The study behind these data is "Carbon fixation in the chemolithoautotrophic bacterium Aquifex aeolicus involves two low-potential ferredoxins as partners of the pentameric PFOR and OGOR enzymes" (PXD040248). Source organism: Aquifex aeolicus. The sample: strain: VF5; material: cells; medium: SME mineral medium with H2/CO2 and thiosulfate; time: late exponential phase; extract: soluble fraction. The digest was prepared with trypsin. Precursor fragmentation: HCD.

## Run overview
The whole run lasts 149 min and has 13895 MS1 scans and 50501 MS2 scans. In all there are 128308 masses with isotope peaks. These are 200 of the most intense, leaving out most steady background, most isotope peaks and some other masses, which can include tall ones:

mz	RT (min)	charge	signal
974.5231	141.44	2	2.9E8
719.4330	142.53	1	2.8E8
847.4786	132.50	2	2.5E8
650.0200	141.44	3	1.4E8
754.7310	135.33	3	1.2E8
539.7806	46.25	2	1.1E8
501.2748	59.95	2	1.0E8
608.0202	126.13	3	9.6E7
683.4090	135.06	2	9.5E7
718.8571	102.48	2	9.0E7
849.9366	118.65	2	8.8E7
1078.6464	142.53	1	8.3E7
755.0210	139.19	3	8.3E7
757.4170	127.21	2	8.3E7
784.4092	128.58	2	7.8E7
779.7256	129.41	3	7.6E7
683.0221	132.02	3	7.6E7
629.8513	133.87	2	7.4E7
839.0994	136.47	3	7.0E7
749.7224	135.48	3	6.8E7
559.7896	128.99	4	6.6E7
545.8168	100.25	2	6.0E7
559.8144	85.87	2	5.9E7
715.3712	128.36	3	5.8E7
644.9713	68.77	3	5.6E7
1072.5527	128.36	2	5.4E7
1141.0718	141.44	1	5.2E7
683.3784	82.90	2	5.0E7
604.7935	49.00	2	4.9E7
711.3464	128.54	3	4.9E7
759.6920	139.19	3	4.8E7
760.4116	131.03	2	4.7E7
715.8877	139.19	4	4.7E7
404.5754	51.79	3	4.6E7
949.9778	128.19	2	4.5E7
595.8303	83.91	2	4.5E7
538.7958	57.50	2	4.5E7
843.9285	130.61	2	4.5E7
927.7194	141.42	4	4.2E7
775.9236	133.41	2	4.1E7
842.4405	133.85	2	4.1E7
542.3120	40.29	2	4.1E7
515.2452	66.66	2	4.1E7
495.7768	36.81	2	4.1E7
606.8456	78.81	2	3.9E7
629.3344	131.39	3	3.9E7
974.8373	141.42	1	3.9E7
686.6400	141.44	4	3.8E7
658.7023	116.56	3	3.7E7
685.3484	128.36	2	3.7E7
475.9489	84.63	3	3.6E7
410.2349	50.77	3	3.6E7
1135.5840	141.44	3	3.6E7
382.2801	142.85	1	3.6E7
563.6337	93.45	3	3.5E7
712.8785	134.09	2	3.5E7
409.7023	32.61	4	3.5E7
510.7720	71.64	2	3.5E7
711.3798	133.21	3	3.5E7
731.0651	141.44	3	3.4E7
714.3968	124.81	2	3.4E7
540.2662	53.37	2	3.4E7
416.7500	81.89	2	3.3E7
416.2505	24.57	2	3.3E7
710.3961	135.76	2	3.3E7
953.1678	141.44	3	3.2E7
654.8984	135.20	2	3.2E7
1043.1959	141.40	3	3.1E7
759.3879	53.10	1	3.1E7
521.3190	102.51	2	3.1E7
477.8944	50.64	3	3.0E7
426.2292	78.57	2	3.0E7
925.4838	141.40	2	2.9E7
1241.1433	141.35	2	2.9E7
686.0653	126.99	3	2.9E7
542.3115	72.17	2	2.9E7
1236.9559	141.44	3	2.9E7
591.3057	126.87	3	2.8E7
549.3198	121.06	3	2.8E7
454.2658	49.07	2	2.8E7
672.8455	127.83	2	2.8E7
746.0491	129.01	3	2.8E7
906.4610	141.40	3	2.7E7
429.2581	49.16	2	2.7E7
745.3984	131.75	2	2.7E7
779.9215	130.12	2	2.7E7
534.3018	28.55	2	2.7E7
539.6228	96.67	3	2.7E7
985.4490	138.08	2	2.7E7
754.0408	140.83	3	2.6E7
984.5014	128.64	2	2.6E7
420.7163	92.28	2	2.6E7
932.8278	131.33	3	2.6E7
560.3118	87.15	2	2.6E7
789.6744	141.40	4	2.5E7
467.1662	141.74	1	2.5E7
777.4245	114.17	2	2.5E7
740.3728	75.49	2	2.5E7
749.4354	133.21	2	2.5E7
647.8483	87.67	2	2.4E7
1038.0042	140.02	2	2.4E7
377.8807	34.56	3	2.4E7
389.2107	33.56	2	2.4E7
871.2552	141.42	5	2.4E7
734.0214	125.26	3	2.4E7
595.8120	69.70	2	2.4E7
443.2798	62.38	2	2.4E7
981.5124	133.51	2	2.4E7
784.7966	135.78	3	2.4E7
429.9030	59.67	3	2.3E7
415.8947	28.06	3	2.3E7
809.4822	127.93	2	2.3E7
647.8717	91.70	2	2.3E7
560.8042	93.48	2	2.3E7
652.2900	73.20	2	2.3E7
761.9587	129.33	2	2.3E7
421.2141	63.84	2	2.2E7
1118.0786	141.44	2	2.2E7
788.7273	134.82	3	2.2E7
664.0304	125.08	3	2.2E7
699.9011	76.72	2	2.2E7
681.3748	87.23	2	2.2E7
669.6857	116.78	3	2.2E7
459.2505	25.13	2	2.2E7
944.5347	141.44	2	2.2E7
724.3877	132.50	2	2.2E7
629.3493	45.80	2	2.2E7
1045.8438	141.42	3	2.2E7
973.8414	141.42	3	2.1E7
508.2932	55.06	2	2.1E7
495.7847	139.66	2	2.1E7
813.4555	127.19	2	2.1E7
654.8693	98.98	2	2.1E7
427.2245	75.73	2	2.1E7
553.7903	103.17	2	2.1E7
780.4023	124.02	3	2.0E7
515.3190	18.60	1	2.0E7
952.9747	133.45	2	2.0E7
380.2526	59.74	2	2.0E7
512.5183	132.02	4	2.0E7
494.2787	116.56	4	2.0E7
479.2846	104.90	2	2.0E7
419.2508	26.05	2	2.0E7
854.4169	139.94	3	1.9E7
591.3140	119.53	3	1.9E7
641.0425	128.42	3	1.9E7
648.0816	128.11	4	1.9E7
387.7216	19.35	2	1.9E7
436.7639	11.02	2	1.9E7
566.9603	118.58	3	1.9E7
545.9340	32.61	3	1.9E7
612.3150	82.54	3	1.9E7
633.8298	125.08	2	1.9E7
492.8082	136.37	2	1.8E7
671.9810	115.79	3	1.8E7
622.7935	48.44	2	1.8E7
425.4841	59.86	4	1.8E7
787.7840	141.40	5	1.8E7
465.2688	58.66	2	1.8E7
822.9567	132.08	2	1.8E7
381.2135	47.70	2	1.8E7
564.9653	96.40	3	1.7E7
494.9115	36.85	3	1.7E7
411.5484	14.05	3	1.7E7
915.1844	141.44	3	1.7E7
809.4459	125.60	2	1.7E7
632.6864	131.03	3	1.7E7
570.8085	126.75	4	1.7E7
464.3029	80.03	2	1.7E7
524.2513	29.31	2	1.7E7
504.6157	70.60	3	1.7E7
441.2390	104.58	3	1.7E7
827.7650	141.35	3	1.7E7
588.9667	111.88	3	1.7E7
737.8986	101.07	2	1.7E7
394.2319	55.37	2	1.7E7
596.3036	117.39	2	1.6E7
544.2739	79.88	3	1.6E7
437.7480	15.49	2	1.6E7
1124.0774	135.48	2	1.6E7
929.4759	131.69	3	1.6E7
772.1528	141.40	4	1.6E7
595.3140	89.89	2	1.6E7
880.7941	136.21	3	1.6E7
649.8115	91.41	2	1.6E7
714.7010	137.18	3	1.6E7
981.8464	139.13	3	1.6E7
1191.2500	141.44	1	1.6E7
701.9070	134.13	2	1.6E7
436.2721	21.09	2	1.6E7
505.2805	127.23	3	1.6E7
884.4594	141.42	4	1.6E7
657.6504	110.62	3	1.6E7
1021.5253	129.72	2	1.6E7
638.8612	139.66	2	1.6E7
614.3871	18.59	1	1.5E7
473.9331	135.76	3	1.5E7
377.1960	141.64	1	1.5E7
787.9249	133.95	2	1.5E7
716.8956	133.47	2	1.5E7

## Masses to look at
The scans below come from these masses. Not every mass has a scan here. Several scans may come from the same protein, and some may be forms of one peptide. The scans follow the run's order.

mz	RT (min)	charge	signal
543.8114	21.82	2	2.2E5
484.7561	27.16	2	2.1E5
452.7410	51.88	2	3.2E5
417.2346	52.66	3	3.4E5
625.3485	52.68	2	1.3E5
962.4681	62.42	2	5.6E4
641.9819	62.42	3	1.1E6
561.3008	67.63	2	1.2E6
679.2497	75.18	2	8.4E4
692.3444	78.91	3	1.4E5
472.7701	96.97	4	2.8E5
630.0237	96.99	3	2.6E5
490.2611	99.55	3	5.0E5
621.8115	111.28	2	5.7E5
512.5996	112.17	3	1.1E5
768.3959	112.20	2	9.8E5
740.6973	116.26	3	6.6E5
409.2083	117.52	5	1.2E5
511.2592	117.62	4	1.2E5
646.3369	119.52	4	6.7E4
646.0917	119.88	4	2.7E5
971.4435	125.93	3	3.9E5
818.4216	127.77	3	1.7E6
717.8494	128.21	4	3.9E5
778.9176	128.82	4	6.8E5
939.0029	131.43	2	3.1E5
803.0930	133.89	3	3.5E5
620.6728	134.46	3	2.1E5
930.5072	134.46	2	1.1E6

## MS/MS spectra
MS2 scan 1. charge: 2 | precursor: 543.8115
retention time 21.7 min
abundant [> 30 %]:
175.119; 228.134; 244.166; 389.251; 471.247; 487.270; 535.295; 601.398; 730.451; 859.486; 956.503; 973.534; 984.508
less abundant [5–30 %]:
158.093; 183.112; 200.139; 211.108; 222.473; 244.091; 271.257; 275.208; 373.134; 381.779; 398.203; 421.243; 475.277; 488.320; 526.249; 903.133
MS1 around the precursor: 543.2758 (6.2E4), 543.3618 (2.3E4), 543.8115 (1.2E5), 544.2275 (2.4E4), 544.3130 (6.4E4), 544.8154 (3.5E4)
Ranking:
1) INEELVNKK (0.99)
Interpreted peaks: y2 at 275.208; y3 at 389.251; y4 at 488.320; y5 at 601.398; y6 at 730.451; y7 at 859.486; y8 at 973.534; y8 2+ at 487.270; b2 at 228.134; y7-H2O 2+ at 421.243; y8-NH3 at 956.503; b2-NH3 at 211.108; a2 at 200.139; parent-NH3 2+ at 535.295; internal NE at 244.091; internal NEE at 373.134; internal EELV at 471.247

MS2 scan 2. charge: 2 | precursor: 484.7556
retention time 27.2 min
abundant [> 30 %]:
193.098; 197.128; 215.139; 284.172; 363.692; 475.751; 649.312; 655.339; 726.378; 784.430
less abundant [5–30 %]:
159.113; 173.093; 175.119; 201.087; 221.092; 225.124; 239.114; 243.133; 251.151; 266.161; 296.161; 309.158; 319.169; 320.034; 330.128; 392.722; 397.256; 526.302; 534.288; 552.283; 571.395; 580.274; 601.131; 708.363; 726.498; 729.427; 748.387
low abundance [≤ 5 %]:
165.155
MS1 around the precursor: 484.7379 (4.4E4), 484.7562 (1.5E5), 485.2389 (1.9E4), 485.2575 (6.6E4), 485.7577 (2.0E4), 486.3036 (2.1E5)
Ranking:
1) EIAEELHK (0.99)
Interpreted peaks: y2 at 284.172; y3 at 397.256; y4 at 526.302; y5 at 655.339; y6 at 726.378; y6 2+ at 363.692; b2 at 243.133; y2-H2O at 266.161; y5-H2O 2+ at 319.169; y6-H2O at 708.363; b2-H2O at 225.124; b3-H2O at 296.161; a2 at 215.139; parent-H2O 2+ at 475.751; internal AE-CO at 173.093; internal AE at 201.087; internal LH at 251.151; internal AEE at 330.128

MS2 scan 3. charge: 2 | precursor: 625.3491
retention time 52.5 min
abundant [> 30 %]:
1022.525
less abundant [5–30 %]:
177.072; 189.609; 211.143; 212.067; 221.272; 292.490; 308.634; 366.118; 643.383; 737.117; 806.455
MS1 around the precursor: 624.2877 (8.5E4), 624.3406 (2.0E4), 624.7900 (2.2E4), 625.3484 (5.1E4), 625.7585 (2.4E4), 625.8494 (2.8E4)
Ranking:
1) KVSEYAVLNAR (0.90)
Interpreted peaks: y6 at 643.383; y7 at 806.455; y9 at 1022.525; b2-NH3 at 211.143

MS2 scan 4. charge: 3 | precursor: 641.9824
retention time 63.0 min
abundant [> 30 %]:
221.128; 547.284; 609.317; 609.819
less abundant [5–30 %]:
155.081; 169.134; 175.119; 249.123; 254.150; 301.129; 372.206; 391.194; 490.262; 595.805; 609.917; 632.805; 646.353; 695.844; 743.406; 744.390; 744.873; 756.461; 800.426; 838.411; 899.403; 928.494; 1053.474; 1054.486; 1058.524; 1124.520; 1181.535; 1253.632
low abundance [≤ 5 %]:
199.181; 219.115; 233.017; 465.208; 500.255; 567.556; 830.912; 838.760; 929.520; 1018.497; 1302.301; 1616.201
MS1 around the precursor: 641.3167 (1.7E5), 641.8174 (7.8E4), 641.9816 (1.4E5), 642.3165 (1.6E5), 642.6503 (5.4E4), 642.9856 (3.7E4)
Ranking:
1) TFSTPHGGGGPGAGPVGVSER (0.99)
Interpreted peaks: y1 at 175.119; y3 at 391.194; y4 at 490.262; y5 at 547.284; y6 at 646.353; y7 at 743.406; y7 2+ at 372.206; y8 at 800.426; y10 at 928.494; y15 at 1253.632; y16 2+ at 695.844; y19 2+ at 838.411; b2 at 249.123; b10 at 899.403; b12 at 1053.474; b13 at 1124.520; b14 at 1181.535; a2 at 221.128; internal GPV at 254.150; b12 isotope at 1054.486

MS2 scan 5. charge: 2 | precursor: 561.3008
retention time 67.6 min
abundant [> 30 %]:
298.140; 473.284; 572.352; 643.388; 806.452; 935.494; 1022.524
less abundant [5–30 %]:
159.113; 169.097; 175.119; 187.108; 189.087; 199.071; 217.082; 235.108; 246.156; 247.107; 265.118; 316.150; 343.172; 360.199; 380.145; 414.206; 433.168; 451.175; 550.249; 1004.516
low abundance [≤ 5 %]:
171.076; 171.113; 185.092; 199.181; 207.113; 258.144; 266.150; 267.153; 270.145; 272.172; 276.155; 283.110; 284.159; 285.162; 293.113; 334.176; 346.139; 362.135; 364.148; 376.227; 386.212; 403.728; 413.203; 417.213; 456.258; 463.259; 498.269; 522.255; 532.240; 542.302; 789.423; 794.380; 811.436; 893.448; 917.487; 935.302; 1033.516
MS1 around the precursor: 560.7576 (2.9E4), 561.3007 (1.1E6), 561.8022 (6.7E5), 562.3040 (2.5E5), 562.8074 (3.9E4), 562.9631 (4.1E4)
Compared with scan 3, the neutral mass is about 128.10 Da lighter. The peaks in common include scan 3's y6, y7 and y9.
Ranking:
1) VSEYAVLNAR (0.99)
Interpreted peaks: y1 at 175.119; y2 at 246.156; y3 at 360.199; y4 at 473.284; y5 at 572.352; y6 at 643.388; y7 at 806.452; y7 2+ at 403.728; y8 at 935.494; y9 at 1022.524; b2 at 187.108; b3 at 316.150; b5 at 550.249; y3-NH3 at 343.172; y4-NH3 at 456.258; y7-NH3 at 789.423; y8-H2O at 917.487; y9-H2O at 1004.516; b2-H2O at 169.097; b3-H2O at 298.140; b5-H2O at 532.240; a2 at 159.113; a5 at 522.255; internal AV at 171.113; internal SE-CO at 189.087; internal SE-H2O at 199.071; internal YA-CO at 207.113; internal SE at 217.082; internal YA at 235.108; internal EY-CO at 265.118; internal EY at 293.113; internal YAV at 334.176; internal EYA-H2O at 346.139; internal SEY-H2O at 362.135; internal EYA at 364.148; internal SEY at 380.145

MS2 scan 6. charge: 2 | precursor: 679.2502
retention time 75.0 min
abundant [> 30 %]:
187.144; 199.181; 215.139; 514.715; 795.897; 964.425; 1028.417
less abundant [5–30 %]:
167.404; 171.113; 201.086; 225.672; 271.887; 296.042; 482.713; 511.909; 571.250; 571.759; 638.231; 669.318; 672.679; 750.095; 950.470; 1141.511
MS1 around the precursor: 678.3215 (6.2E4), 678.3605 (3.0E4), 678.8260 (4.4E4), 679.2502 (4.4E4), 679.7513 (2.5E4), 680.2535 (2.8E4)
Ranking: none found

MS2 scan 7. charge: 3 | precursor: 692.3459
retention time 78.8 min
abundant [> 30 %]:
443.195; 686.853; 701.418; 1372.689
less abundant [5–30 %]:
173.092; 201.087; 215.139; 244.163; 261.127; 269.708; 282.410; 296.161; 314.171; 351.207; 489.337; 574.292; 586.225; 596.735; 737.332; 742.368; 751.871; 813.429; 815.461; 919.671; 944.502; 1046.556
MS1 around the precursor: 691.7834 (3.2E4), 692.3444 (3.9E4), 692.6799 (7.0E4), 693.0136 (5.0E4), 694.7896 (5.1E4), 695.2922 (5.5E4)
Ranking:
1) EALM(ox)IEPTETENPDTLKK (0.90)
Interpreted peaks: y4 at 489.337; y6 at 701.418; y6 2+ at 351.207; y7 at 815.461; y8 at 944.502; y12 at 1372.689; y12 2+ at 686.853; b2 at 201.087; b3 at 314.171; b5 at 574.292; y13-H2O 2+ at 742.368; b3-H2O at 296.161; b4-H2O at 443.195; a2 at 173.092; internal TL at 215.139; internal LM(ox) at 261.127

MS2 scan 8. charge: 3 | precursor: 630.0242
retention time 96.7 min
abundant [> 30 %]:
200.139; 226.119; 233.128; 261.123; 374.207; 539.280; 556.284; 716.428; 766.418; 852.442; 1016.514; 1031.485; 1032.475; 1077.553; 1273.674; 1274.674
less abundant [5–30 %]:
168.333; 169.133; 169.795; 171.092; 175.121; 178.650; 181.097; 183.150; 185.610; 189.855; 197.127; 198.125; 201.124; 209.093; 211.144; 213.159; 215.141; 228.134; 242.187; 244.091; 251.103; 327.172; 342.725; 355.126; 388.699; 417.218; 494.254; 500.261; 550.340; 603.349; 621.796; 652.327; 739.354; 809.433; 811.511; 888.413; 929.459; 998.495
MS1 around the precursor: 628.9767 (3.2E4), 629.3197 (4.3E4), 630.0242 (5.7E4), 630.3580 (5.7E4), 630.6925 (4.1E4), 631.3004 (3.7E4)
Ranking:
1) LKPYLPVPQIEYDGKK (0.90)
Interpreted peaks: y6 at 739.354; y7 at 852.442; y9 at 1077.553; y9 2+ at 539.280; y11 at 1273.674; b2 at 242.187; b7 at 811.511; internal PYL at 374.207; y11 isotope at 1274.674

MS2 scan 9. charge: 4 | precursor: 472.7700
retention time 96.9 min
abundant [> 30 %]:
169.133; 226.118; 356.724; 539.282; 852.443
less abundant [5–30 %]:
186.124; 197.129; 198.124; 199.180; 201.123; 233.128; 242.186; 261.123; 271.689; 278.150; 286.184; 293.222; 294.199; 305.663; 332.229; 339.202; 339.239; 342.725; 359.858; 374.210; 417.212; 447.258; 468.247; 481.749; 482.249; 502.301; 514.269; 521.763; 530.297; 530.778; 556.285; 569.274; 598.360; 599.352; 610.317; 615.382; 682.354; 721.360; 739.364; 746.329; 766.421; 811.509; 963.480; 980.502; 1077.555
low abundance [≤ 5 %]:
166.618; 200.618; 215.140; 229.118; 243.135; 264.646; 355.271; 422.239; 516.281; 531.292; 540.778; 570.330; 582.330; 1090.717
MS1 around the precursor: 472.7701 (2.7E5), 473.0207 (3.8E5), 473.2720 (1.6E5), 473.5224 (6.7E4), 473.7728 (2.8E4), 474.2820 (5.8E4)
Same neutral mass as scan 8, at another charge and at about the same time. Shared peaks include scan 8's b2, b7, y6, y7, y9 and y9 2+.
Ranking:
1) LKPYLPVPQIEYDGKK (0.99)
Interpreted peaks: y3 at 332.229; y3 2+ at 166.618; y4 at 447.258; y5 at 610.317; y5 2+ at 305.663; y6 at 739.364; y7 at 852.443; y8 at 980.502; y9 at 1077.555; y9 2+ at 539.282; y9 3+ at 359.858; b2 at 242.186; b3 at 339.239; b4 at 502.301; b5 at 615.382; b6 2+ at 356.724; b7 at 811.509; y6-H2O at 721.360; y8-NH3 at 963.480; y8-H2O 2+ at 481.749; y8-NH3 2+ at 482.249; y13-H2O 2+ at 766.421; b5-NH3 at 598.360; internal PV-CO at 169.133; internal GK at 186.124; internal PV at 197.129; internal PQ-CO at 198.124; internal IE-CO at 215.140; internal PQ at 226.118; internal PY-CO at 233.128; internal IE at 243.135; internal PY at 261.123; internal PQI at 339.202; internal PYL at 374.210; internal PVPQ at 422.239; internal PQIE at 468.247; internal PYLPV at 570.330

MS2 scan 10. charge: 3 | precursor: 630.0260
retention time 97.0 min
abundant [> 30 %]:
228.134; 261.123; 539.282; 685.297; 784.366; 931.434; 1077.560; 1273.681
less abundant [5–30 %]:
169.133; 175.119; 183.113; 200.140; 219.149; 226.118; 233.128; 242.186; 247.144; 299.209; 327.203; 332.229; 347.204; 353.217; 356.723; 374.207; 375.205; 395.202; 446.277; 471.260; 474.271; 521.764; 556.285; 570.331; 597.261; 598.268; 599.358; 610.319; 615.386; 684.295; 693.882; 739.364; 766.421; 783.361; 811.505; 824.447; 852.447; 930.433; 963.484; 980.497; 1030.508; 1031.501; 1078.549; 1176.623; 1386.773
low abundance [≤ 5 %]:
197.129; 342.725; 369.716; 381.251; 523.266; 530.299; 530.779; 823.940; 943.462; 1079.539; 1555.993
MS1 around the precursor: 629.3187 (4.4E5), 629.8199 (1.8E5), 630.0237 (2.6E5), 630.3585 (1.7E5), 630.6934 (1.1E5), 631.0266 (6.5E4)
Same neutral mass as scan 9, at another charge and at about the same time. Shared peaks include scan 9's b7, y3, y5, y6, y7, y8, y9 and y9 2+.
Ranking:
1) LKPYLPVPQIEYDGKK (0.99)
Interpreted peaks: y3 at 332.229; y5 at 610.319; y6 at 739.364; y7 at 852.447; y8 at 980.497; y9 at 1077.560; y9 2+ at 539.282; y10 at 1176.623; y11 at 1273.681; y12 at 1386.773; y12 2+ at 693.882; y14 2+ at 823.940; b2 at 242.186; b5 at 615.386; b6 2+ at 356.723; b7 at 811.505; y8-NH3 at 963.484; y13-H2O 2+ at 766.421; b8-NH3 2+ at 446.277; internal PYL at 374.207; internal PYLP at 471.260; internal PYLPV at 570.331; y14 2+ isotope at 824.447
Probably mixed in: GGLVFVSSDYGR, 2+, precursor 628.82. Ions: y1 at 175.119; b3 at 228.134; b4 at 327.203; y3 at 395.202; b5 at 474.271; y5 at 597.261; y6 at 684.295; y7 at 783.361; y8 at 930.433

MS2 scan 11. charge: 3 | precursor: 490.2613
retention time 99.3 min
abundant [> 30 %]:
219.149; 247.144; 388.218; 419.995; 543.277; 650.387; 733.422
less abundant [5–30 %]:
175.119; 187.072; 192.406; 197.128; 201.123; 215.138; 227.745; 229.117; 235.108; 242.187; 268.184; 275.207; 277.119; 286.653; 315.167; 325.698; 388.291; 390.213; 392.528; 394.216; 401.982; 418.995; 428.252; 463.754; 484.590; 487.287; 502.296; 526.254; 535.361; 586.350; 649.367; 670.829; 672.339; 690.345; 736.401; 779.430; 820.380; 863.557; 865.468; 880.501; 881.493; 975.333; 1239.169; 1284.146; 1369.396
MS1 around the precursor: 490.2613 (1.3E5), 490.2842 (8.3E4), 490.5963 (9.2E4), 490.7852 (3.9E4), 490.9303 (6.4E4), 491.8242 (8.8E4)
Ranking:
1) KGELDFEDFIKK (0.99)
Interpreted peaks: y2 at 275.207; y3 at 388.291; y4 at 535.361; y4 2+ at 268.184; y5 at 650.387; y5 2+ at 325.698; y6 at 779.430; y6 2+ at 390.213; y7 2+ at 463.754; b3 at 315.167; b4 at 428.252; b5 at 543.277; b6 at 690.345; b5-NH3 at 526.254; b6-H2O at 672.339; parent-NH3 3+ at 484.590
Probably mixed in: VFFVVPGSK, 2+, precursor 490.28. Ions: b2 at 247.144; y4 at 388.218; b3 at 394.216; y5 at 487.287; y7 at 733.422

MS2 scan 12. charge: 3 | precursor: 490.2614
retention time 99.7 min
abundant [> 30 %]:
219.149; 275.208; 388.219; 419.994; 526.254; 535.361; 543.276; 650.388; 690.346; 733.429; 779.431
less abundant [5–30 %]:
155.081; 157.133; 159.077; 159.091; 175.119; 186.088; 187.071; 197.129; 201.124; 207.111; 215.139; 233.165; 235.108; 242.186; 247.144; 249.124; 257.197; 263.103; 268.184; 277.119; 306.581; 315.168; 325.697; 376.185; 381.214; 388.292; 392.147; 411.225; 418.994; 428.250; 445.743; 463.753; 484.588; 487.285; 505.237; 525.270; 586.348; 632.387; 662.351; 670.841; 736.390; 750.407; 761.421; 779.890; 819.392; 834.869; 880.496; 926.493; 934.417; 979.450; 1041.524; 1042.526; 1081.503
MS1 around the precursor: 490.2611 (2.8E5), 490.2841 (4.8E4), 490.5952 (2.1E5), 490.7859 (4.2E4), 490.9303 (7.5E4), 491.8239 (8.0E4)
The same precursor as scan 11 and at about the same time. Recurring here: scan 11's y2, y3, y4, y4 2+, y5, y5 2+, y6 and y7 2+.
Ranking:
1) KGELDFEDFIKK (0.99)
Interpreted peaks: y2 at 275.208; y3 at 388.292; y4 at 535.361; y4 2+ at 268.184; y5 at 650.388; y5 2+ at 325.697; y6 at 779.431; y7 at 926.493; y7 2+ at 463.753; y8 at 1041.524; y11 2+ at 670.841; b3 at 315.168; b4 at 428.250; b5 at 543.276; b6 at 690.346; b7 at 819.392; b8 at 934.417; y2-H2O at 257.197; y6-H2O at 761.421; y6-H2O 2+ at 381.214; b4-NH3 at 411.225; b5-H2O at 525.270; b5-NH3 at 526.254; a6 at 662.351; parent-NH3 3+ at 484.588; internal GE-CO at 159.077; internal GE at 187.071; internal DF-CO at 235.108; internal IK at 242.186; internal FE-CO at 249.124; internal DF at 263.103; internal FE at 277.119; internal LDF at 376.185; internal DFE at 392.147; y8 isotope at 1042.526
Probably mixed in: VFFVVPGSK, 2+, precursor 490.28. Ions: b2 at 247.144; y4 at 388.219; y5 at 487.285; y7 at 733.429; y8 at 880.496

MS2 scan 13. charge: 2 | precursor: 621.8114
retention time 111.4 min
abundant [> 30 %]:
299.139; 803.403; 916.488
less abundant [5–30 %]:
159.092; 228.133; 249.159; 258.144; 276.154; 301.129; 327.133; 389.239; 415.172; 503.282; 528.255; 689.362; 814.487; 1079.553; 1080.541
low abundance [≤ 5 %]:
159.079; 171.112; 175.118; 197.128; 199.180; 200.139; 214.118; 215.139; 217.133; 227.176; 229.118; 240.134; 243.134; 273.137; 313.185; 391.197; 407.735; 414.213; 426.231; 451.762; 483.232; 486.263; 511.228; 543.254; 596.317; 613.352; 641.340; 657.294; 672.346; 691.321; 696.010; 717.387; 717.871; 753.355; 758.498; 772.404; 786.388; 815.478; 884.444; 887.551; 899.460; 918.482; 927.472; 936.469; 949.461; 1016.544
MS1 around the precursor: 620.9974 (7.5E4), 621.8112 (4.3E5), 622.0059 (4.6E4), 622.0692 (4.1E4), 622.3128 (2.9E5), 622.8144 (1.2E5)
Ranking:
1) YYLNWNIEK (0.99)
Interpreted peaks: y2 at 276.154; y3 at 389.239; y4 at 503.282; y5 at 689.362; y6 at 803.403; y7 at 916.488; y8 at 1079.553; b2 at 327.133; y2-H2O at 258.144; y7-NH3 at 899.460; b7-H2O at 949.461; a2 at 299.139; internal LN-CO at 200.139; internal IE-CO at 215.139; internal LN at 228.133; internal IE at 243.134; internal NW-CO at 273.137; internal NW at 301.129; internal YLN at 391.197; internal LNW at 414.213; internal NWN at 415.172; internal LNWN at 528.255; internal WNIE at 543.254; Imm-W at 159.092

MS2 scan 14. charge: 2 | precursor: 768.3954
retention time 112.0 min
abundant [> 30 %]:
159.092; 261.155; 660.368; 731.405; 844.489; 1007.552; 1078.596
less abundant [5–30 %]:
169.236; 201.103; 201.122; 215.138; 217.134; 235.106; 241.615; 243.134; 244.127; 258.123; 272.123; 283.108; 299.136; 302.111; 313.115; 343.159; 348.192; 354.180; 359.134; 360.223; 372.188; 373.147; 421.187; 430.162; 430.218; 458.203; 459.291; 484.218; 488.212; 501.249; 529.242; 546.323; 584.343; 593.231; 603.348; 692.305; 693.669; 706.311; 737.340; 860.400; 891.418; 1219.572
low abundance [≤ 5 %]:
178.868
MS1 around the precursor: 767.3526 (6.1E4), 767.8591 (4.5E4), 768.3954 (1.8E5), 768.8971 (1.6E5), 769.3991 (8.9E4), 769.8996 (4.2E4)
Ranking:
1) VGDWAYIAGGSVVNK (0.99)
Interpreted peaks: y2 at 261.155; y3 at 360.223; y4 at 459.291; y5 at 546.323; y6 at 603.348; y7 at 660.368; y8 at 731.405; y9 at 844.489; y10 at 1007.552; y11 at 1078.596; b3 at 272.123; b4 at 458.203; b5 at 529.242; b6 at 692.305; a3 at 244.127; a5 at 501.249; internal AY at 235.106; internal WA at 258.123; internal DW at 302.111; internal AYI at 348.192; internal GDW at 359.134; internal WAY at 421.187; Imm-W at 159.092

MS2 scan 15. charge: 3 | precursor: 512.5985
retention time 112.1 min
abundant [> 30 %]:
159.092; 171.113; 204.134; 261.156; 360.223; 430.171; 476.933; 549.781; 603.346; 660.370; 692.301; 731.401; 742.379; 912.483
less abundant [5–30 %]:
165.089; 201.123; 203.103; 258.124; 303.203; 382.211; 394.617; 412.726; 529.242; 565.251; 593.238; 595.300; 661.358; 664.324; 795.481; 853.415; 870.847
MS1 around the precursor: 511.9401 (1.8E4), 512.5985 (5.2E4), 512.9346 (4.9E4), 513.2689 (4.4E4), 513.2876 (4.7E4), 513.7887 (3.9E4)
The same neutral mass as scan 14, at another charge and at about the same time. Recurring here: scan 14's b5, b6, y2, y3, y6, y7 and y8.
Ranking:
1) VGDWAYIAGGSVVNK (0.99)
Interpreted peaks: y2 at 261.156; y3 at 360.223; y6 at 603.346; y7 at 660.370; y8 at 731.401; b5 at 529.242; b6 at 692.301; internal GDWA at 430.171; Imm-W at 159.092

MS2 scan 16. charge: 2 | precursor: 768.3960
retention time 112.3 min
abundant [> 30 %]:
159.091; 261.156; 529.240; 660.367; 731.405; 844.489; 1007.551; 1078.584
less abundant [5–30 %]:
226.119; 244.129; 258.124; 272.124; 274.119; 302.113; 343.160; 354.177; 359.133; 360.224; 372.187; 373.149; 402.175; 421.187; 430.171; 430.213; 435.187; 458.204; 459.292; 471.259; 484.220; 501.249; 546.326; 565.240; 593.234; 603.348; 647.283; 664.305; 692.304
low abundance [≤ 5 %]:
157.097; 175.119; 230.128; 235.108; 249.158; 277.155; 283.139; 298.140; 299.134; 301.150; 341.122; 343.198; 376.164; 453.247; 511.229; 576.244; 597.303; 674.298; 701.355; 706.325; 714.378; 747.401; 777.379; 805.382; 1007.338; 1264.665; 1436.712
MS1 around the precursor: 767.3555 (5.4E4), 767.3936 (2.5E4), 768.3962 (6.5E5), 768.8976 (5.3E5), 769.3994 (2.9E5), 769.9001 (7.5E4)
The same precursor as scan 14 and at about the same time. The peaks in common include scan 14's y4, y5, y6, y7, y8, y9, y10 and y11.
Ranking:
1) VGDWAYIAGGSVVNK (0.99)
Interpreted peaks: y2 at 261.156; y3 at 360.224; y4 at 459.292; y5 at 546.326; y6 at 603.348; y7 at 660.367; y8 at 731.405; y9 at 844.489; y10 at 1007.551; y11 at 1078.584; y12 at 1264.665; y14 at 1436.712; b2 at 157.097; b3 at 272.124; b4 at 458.204; b5 at 529.240; b6 at 692.304; b7 at 805.382; y3-NH3 at 343.198; y8-NH3 at 714.378; b5-H2O at 511.229; b6-H2O at 674.298; a3 at 244.129; a5 at 501.249; a6 at 664.305; internal WA-CO at 230.128; internal AY at 235.108; internal YI-CO at 249.158; internal WA at 258.124; internal DW-CO at 274.119; internal YI at 277.155; internal GGSV at 301.150; internal DW at 302.113; internal GDW at 359.133; internal DWA at 373.149; internal WAY at 421.187; internal GDWA at 430.171; Imm-W at 159.091

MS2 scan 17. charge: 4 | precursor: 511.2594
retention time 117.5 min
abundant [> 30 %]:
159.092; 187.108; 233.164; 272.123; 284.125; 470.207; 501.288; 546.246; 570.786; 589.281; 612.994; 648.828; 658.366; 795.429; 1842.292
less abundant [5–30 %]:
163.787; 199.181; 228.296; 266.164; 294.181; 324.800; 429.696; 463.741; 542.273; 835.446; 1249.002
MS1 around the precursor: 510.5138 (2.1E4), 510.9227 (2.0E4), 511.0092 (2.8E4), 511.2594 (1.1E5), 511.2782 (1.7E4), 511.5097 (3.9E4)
Ranking:
1) FKPGEWGVDVMHFNLHK with an M+1 precursor (0.90)
Interpreted peaks: y5 at 658.366; y6 at 795.429; y7 2+ at 463.741; y9 2+ at 570.786; y11 2+ at 648.828; y15 3+ at 589.281; internal GVD at 272.123; internal PGE at 284.125; internal PGEW at 470.207; Imm-W at 159.092

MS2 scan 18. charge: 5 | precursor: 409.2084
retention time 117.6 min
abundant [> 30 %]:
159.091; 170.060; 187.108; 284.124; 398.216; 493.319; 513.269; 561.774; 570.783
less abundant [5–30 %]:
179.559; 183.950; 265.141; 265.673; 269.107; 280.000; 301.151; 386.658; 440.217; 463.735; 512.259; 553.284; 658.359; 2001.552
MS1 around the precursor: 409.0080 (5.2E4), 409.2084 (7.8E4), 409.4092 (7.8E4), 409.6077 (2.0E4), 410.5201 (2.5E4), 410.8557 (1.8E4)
Ranking:
1) FKPGEWGVDVMHFNLHK with an M+1 precursor (0.90)
Interpreted peaks: y5 at 658.359; y6 2+ at 398.216; y7 2+ at 463.735; y8 2+ at 513.269; y9 2+ at 570.783; y9-H2O 2+ at 561.774; internal MH at 269.107; internal PGE at 284.124; internal HFNL at 512.259; Imm-W at 159.091

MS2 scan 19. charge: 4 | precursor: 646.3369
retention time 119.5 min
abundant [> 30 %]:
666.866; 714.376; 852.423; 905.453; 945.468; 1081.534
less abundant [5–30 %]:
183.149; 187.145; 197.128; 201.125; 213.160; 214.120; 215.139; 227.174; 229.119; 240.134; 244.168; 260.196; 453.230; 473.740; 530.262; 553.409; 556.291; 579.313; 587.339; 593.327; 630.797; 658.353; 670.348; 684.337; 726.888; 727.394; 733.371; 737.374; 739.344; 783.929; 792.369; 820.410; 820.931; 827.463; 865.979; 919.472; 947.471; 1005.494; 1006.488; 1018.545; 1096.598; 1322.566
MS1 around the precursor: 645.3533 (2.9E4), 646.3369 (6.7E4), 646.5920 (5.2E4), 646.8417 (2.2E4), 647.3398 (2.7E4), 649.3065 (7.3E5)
Ranking:
1) KVVLIPDSAHGTN(deam)PASAAIC(cam)GFDIK (0.65)
2) KVVLIPDSAHGTNPASAAIC(cam)GFDIK with an M+1 precursor (0.25)
The extra dalton could be deamidation or an isotope peak.
Interpreted peaks for the first candidate: y2 at 260.196; y5 at 579.313; y6 at 739.344; y7 at 852.423; y10 at 1081.534; b5 at 553.409; y8-H2O at 905.453; y8-H2O 2+ at 453.230; b13-H2O 2+ at 658.353

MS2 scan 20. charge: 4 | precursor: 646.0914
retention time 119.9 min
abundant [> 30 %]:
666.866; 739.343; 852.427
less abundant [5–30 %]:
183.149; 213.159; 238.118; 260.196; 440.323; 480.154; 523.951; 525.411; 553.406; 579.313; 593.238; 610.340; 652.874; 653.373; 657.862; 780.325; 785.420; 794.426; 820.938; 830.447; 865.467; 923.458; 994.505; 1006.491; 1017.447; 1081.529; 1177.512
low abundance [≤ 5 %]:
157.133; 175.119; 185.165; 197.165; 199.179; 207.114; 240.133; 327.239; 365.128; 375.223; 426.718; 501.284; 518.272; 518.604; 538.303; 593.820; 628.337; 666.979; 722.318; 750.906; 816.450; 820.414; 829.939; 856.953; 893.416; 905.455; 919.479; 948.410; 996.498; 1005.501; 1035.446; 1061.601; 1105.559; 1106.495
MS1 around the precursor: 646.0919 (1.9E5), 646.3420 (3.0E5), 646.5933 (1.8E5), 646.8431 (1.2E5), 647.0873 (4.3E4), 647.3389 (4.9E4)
Ranking:
1) KVVLIPDSAHGTNPASAAIC(cam)GFDIK (0.99)
Interpreted peaks: y2 at 260.196; y3 at 375.223; y5 at 579.313; y6 at 739.343; y7 at 852.427; y7 2+ at 426.718; y8 at 923.458; y9 at 994.505; y10 at 1081.529; b3 at 327.239; b4 at 440.323; b5 at 553.406; b13 2+ at 666.866; b15 2+ at 750.906; b16 2+ at 794.426; b17 2+ at 829.939; b18 2+ at 865.467; y6-NH3 at 722.318; y8-H2O at 905.455; b13-H2O 2+ at 657.862; b16-H2O 2+ at 785.420; b17-H2O 2+ at 820.938; b18-NH3 2+ at 856.953; a5 at 525.411; internal VL-CO at 185.165; internal VL at 213.159; internal C(cam)GF at 365.128; internal C(cam)GFD at 480.154; b17 2+ isotope at 830.447

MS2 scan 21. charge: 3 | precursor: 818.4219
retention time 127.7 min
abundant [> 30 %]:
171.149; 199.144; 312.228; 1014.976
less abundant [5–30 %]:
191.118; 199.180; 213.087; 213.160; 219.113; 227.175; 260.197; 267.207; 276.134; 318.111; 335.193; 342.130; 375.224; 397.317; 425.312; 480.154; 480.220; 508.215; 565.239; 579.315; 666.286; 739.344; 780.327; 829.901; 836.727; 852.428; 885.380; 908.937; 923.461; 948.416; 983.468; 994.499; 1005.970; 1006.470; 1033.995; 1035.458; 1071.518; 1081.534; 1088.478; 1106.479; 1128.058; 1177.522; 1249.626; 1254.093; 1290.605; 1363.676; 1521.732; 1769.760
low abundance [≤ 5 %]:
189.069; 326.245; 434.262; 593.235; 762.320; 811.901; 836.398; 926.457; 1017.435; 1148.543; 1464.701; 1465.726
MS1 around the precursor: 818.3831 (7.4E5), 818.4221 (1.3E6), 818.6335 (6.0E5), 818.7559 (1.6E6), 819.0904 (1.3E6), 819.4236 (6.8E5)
Relative to scan 20, the neutral mass is about 128.09 Da lighter. Shared peaks include scan 20's y2, y3, y5, y6, y7, y8, y9 and y10. Moved by the same mass: that scan's b3 to 199.144 (b2 here), b4 to 312.228 (b3 here), b5 to 425.312 (b4 here).
Ranking:
1) VVLIPDSAHGTNPASAAIC(cam)GFDIK (0.99)
Interpreted peaks: y2 at 260.197; y3 at 375.224; y5 at 579.315; y6 at 739.344; y7 at 852.428; y8 at 923.461; y9 at 994.499; y10 at 1081.534; y12 at 1249.626; y13 at 1363.676; y14 at 1464.701; y15 at 1521.732; y16 2+ at 829.901; y18 2+ at 908.937; y20 2+ at 1014.976; y21 2+ at 1071.518; y22 2+ at 1128.058; b2 at 199.144; b3 at 312.228; b4 at 425.312; y20-H2O 2+ at 1005.970; y20-NH3 2+ at 1006.470; a2 at 171.149; a4 at 397.317; internal LI-CO at 199.180; internal PD at 213.087; internal VL at 213.160; internal LI at 227.175; internal VLI at 326.245; internal C(cam)GFD at 480.154; internal PDSAH at 508.215; internal PDSAHG at 565.239

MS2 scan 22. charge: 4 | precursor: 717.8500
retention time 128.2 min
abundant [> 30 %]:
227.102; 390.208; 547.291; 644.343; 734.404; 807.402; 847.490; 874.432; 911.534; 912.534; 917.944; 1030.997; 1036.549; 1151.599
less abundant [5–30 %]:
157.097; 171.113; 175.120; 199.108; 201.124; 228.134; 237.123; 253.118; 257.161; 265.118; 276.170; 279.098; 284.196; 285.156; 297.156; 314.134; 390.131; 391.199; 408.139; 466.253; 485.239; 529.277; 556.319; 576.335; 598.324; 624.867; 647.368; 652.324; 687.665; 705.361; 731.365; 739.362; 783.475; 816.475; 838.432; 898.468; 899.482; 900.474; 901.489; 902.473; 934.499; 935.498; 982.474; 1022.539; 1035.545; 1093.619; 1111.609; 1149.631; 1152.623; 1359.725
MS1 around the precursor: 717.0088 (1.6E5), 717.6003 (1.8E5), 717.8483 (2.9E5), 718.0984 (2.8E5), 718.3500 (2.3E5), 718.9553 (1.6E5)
Ranking:
1) GVFKDPYPESPC(cam)MHEFVLSATNLTK with an M+1 precursor (0.99)
Interpreted peaks: y5 at 576.335; y6 at 647.368; y7 at 734.404; y8 at 847.490; y10 at 1093.619; y12 at 1359.725; y15 2+ at 874.432; y16 2+ at 917.944; y17 2+ at 982.474; y18 2+ at 1030.997; y18 3+ at 687.665; b2 at 157.097; b5 at 547.291; b6 at 644.343; b7 at 807.402; b5-H2O at 529.277; a3 at 276.170; internal PES at 314.134; internal FKD at 391.199

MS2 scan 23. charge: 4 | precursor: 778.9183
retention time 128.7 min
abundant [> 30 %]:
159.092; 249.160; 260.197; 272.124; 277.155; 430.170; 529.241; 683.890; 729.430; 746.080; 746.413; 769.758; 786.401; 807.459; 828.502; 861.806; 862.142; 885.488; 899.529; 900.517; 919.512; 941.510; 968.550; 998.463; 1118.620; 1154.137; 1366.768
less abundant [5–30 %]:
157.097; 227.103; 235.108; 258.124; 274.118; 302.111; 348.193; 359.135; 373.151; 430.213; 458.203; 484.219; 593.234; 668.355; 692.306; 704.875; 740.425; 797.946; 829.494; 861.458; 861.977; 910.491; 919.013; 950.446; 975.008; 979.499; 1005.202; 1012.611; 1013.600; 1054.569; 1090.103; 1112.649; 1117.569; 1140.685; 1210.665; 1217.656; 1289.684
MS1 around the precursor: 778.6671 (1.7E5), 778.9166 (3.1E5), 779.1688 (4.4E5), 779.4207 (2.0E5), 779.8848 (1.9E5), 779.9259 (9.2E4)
Ranking:
1) VGDWAYIAGGSVVNKDIPEGALAVSRPELK with an M+1 precursor (0.99)
Interpreted peaks: y2 at 260.197; y6 at 729.430; y7 at 828.502; y8 at 899.529; y9 at 1012.611; y11 at 1140.685; y13 at 1366.768; y13 2+ at 683.890; y14 2+ at 740.425; y15 2+ at 797.946; y16 2+ at 861.977; y17 2+ at 919.013; y18 2+ at 968.550; y21 2+ at 1090.103; y22 2+ at 1118.620; y22 3+ at 746.080; y23 2+ at 1154.137; y23 3+ at 769.758; y24 2+ at 1210.665; y24 3+ at 807.459; y25 3+ at 861.806; y26 3+ at 885.488; b2 at 157.097; b3 at 272.124; b4 at 458.203; b5 at 529.241; b6 at 692.306; y17-NH3 2+ at 910.491; internal PE at 227.103; internal AY at 235.108; internal YI-CO at 249.160; internal WA at 258.124; internal DW-CO at 274.118; internal YI at 277.155; internal DW at 302.111; internal AYI at 348.193; internal GDW at 359.135; internal DWA at 373.151; internal GDWA at 430.170; Imm-W at 159.092; y22 3+ isotope at 746.413; y25 3+ isotope at 862.142; y17 2+ isotope at 919.512

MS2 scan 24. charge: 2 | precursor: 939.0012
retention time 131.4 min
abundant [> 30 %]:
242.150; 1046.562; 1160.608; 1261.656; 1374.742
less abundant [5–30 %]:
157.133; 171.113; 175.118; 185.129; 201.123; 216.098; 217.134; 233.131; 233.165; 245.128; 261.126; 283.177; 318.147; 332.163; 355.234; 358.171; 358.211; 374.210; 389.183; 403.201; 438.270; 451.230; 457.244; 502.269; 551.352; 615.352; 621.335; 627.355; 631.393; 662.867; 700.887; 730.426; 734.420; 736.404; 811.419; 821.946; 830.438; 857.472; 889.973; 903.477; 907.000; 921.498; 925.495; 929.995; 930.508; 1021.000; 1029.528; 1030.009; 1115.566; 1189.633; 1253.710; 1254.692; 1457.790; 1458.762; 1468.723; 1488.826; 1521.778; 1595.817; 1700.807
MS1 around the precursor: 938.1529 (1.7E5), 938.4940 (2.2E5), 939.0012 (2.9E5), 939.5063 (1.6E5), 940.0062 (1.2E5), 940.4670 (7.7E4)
Ranking:
1) VAALM(ox)ITNPNTLGIFER with an M+1 precursor (0.99)
Interpreted peaks: y1 at 175.118; y3 at 451.230; y5 at 621.335; y6 at 734.420; y9 at 1046.562; y10 at 1160.608; y11 at 1261.656; y12 at 1374.742; y13 at 1521.778; b2 at 171.113; b3 at 242.150; b4 at 355.234; b5 at 502.269; b6 at 615.352; b8 at 830.438; y9-NH3 at 1029.528; b5-CH4SO at 438.270; b6-CH4SO at 551.352; parent-NH3 2+ at 929.995; internal AL-CO at 157.133; internal AL at 185.129; internal TN at 216.098; internal LM(ox)-CO at 233.131; internal LM(ox) at 261.126; internal ALM(ox) at 332.163; internal LM(ox)I at 374.210; internal AALM(ox) at 403.201

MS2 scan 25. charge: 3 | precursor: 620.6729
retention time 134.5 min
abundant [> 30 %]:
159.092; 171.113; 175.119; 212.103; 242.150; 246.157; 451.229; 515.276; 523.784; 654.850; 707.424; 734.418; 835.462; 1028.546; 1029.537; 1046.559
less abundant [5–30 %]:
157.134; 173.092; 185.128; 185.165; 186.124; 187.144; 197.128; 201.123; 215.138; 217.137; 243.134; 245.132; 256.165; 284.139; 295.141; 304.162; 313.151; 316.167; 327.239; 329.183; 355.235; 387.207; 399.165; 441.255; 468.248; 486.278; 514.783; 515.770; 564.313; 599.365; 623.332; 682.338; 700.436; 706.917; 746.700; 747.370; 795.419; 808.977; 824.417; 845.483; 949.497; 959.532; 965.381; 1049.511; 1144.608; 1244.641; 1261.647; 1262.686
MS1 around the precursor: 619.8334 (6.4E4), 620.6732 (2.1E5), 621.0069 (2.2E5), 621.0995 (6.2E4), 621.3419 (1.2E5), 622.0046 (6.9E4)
Ranking:
1) VAALMITNPNTLGIFER (0.99)
Interpreted peaks: y1 at 175.119; y2 at 304.162; y3 at 451.229; y4 at 564.313; y6 at 734.418; y7 at 835.462; y9 at 1046.559; y9 2+ at 523.784; y11 at 1261.647; b2 at 171.113; b3 at 242.150; b4 at 355.235; b5 at 486.278; b6 at 599.365; y9-H2O at 1028.546; y9-NH3 at 1029.537; y9-H2O 2+ at 514.783; y9-NH3 2+ at 515.276; a4 at 327.239; internal AL-CO at 157.134; internal AL at 185.128; internal IT-CO at 187.144; internal IT-H2O at 197.128; internal NP at 212.103; internal IT at 215.138; internal LM-CO at 217.137; internal LM at 245.132; internal AAL at 256.165; internal TNP-H2O at 295.141; internal TNP at 313.151; internal ALM at 316.167; internal ITN at 329.183; internal AALM at 387.207

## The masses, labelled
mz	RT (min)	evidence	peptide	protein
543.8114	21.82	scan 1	INEELVNKK	gcvPB
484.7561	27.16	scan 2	EIAEELHK	gcvPB
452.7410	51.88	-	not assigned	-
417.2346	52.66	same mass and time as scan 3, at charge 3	KVSEYAVLNAR	gcvPB
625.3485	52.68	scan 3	KVSEYAVLNAR	gcvPB
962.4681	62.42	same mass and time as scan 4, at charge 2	TFSTPHGGGGPGAGPVGVSER	gcvPB
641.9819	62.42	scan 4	TFSTPHGGGGPGAGPVGVSER	gcvPB
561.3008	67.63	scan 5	VSEYAVLNAR	gcvPB
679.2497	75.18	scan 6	not assigned	-
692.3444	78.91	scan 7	EALM(ox)IEPTETENPDTLKK	gcvPB
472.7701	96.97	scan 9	LKPYLPVPQIEYDGKK	gcvPB
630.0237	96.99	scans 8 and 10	LKPYLPVPQIEYDGKK	gcvPB
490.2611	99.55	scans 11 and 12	KGELDFEDFIKK	gcvPB
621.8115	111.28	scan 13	YYLNWNIEK	gcvPB
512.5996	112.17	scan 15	VGDWAYIAGGSVVNK	glmU
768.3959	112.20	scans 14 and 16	VGDWAYIAGGSVVNK	glmU
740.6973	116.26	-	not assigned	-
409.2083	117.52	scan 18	FKPGEWGVDVMHFNLHK with an M+1 precursor	gcvPB
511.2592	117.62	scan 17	FKPGEWGVDVMHFNLHK with an M+1 precursor	gcvPB
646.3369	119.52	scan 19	KVVLIPDSAHGTN(deam)PASAAIC(cam)GFDIK (uncertain)	gcvPB
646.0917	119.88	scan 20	KVVLIPDSAHGTNPASAAIC(cam)GFDIK	gcvPB
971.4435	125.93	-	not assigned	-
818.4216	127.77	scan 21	VVLIPDSAHGTNPASAAIC(cam)GFDIK	gcvPB
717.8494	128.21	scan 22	GVFKDPYPESPC(cam)MHEFVLSATNLTK with an M+1 precursor	gcvPB
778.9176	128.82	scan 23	VGDWAYIAGGSVVNKDIPEGALAVSRPELK with an M+1 precursor	glmU
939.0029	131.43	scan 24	VAALM(ox)ITNPNTLGIFER with an M+1 precursor	gcvPB
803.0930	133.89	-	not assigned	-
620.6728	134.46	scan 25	VAALMITNPNTLGIFER	gcvPB
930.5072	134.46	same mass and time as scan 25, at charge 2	VAALMITNPNTLGIFER	gcvPB

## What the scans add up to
- Scans 1, 2, 3, 4, 5, 7, 8, 9, 10, 11, 12, 13, 17, 18, 19, 20, 21, 22, 24 and 25: 14 peptides of Probable glycine dehydrogenase (decarboxylating) subunit 2 (gcvPB, O67740). These scans cover residues 82-90, 158-182, 189-200, 205-221, 225-232, 251-313, 344-354, 362-386 and 416-433 of its 482 residues.
- Scans 14, 15, 16 and 23: 2 peptides of Bifunctional protein GlmU (glmU, O66863). These scans cover residues 422-451 of its 464 residues.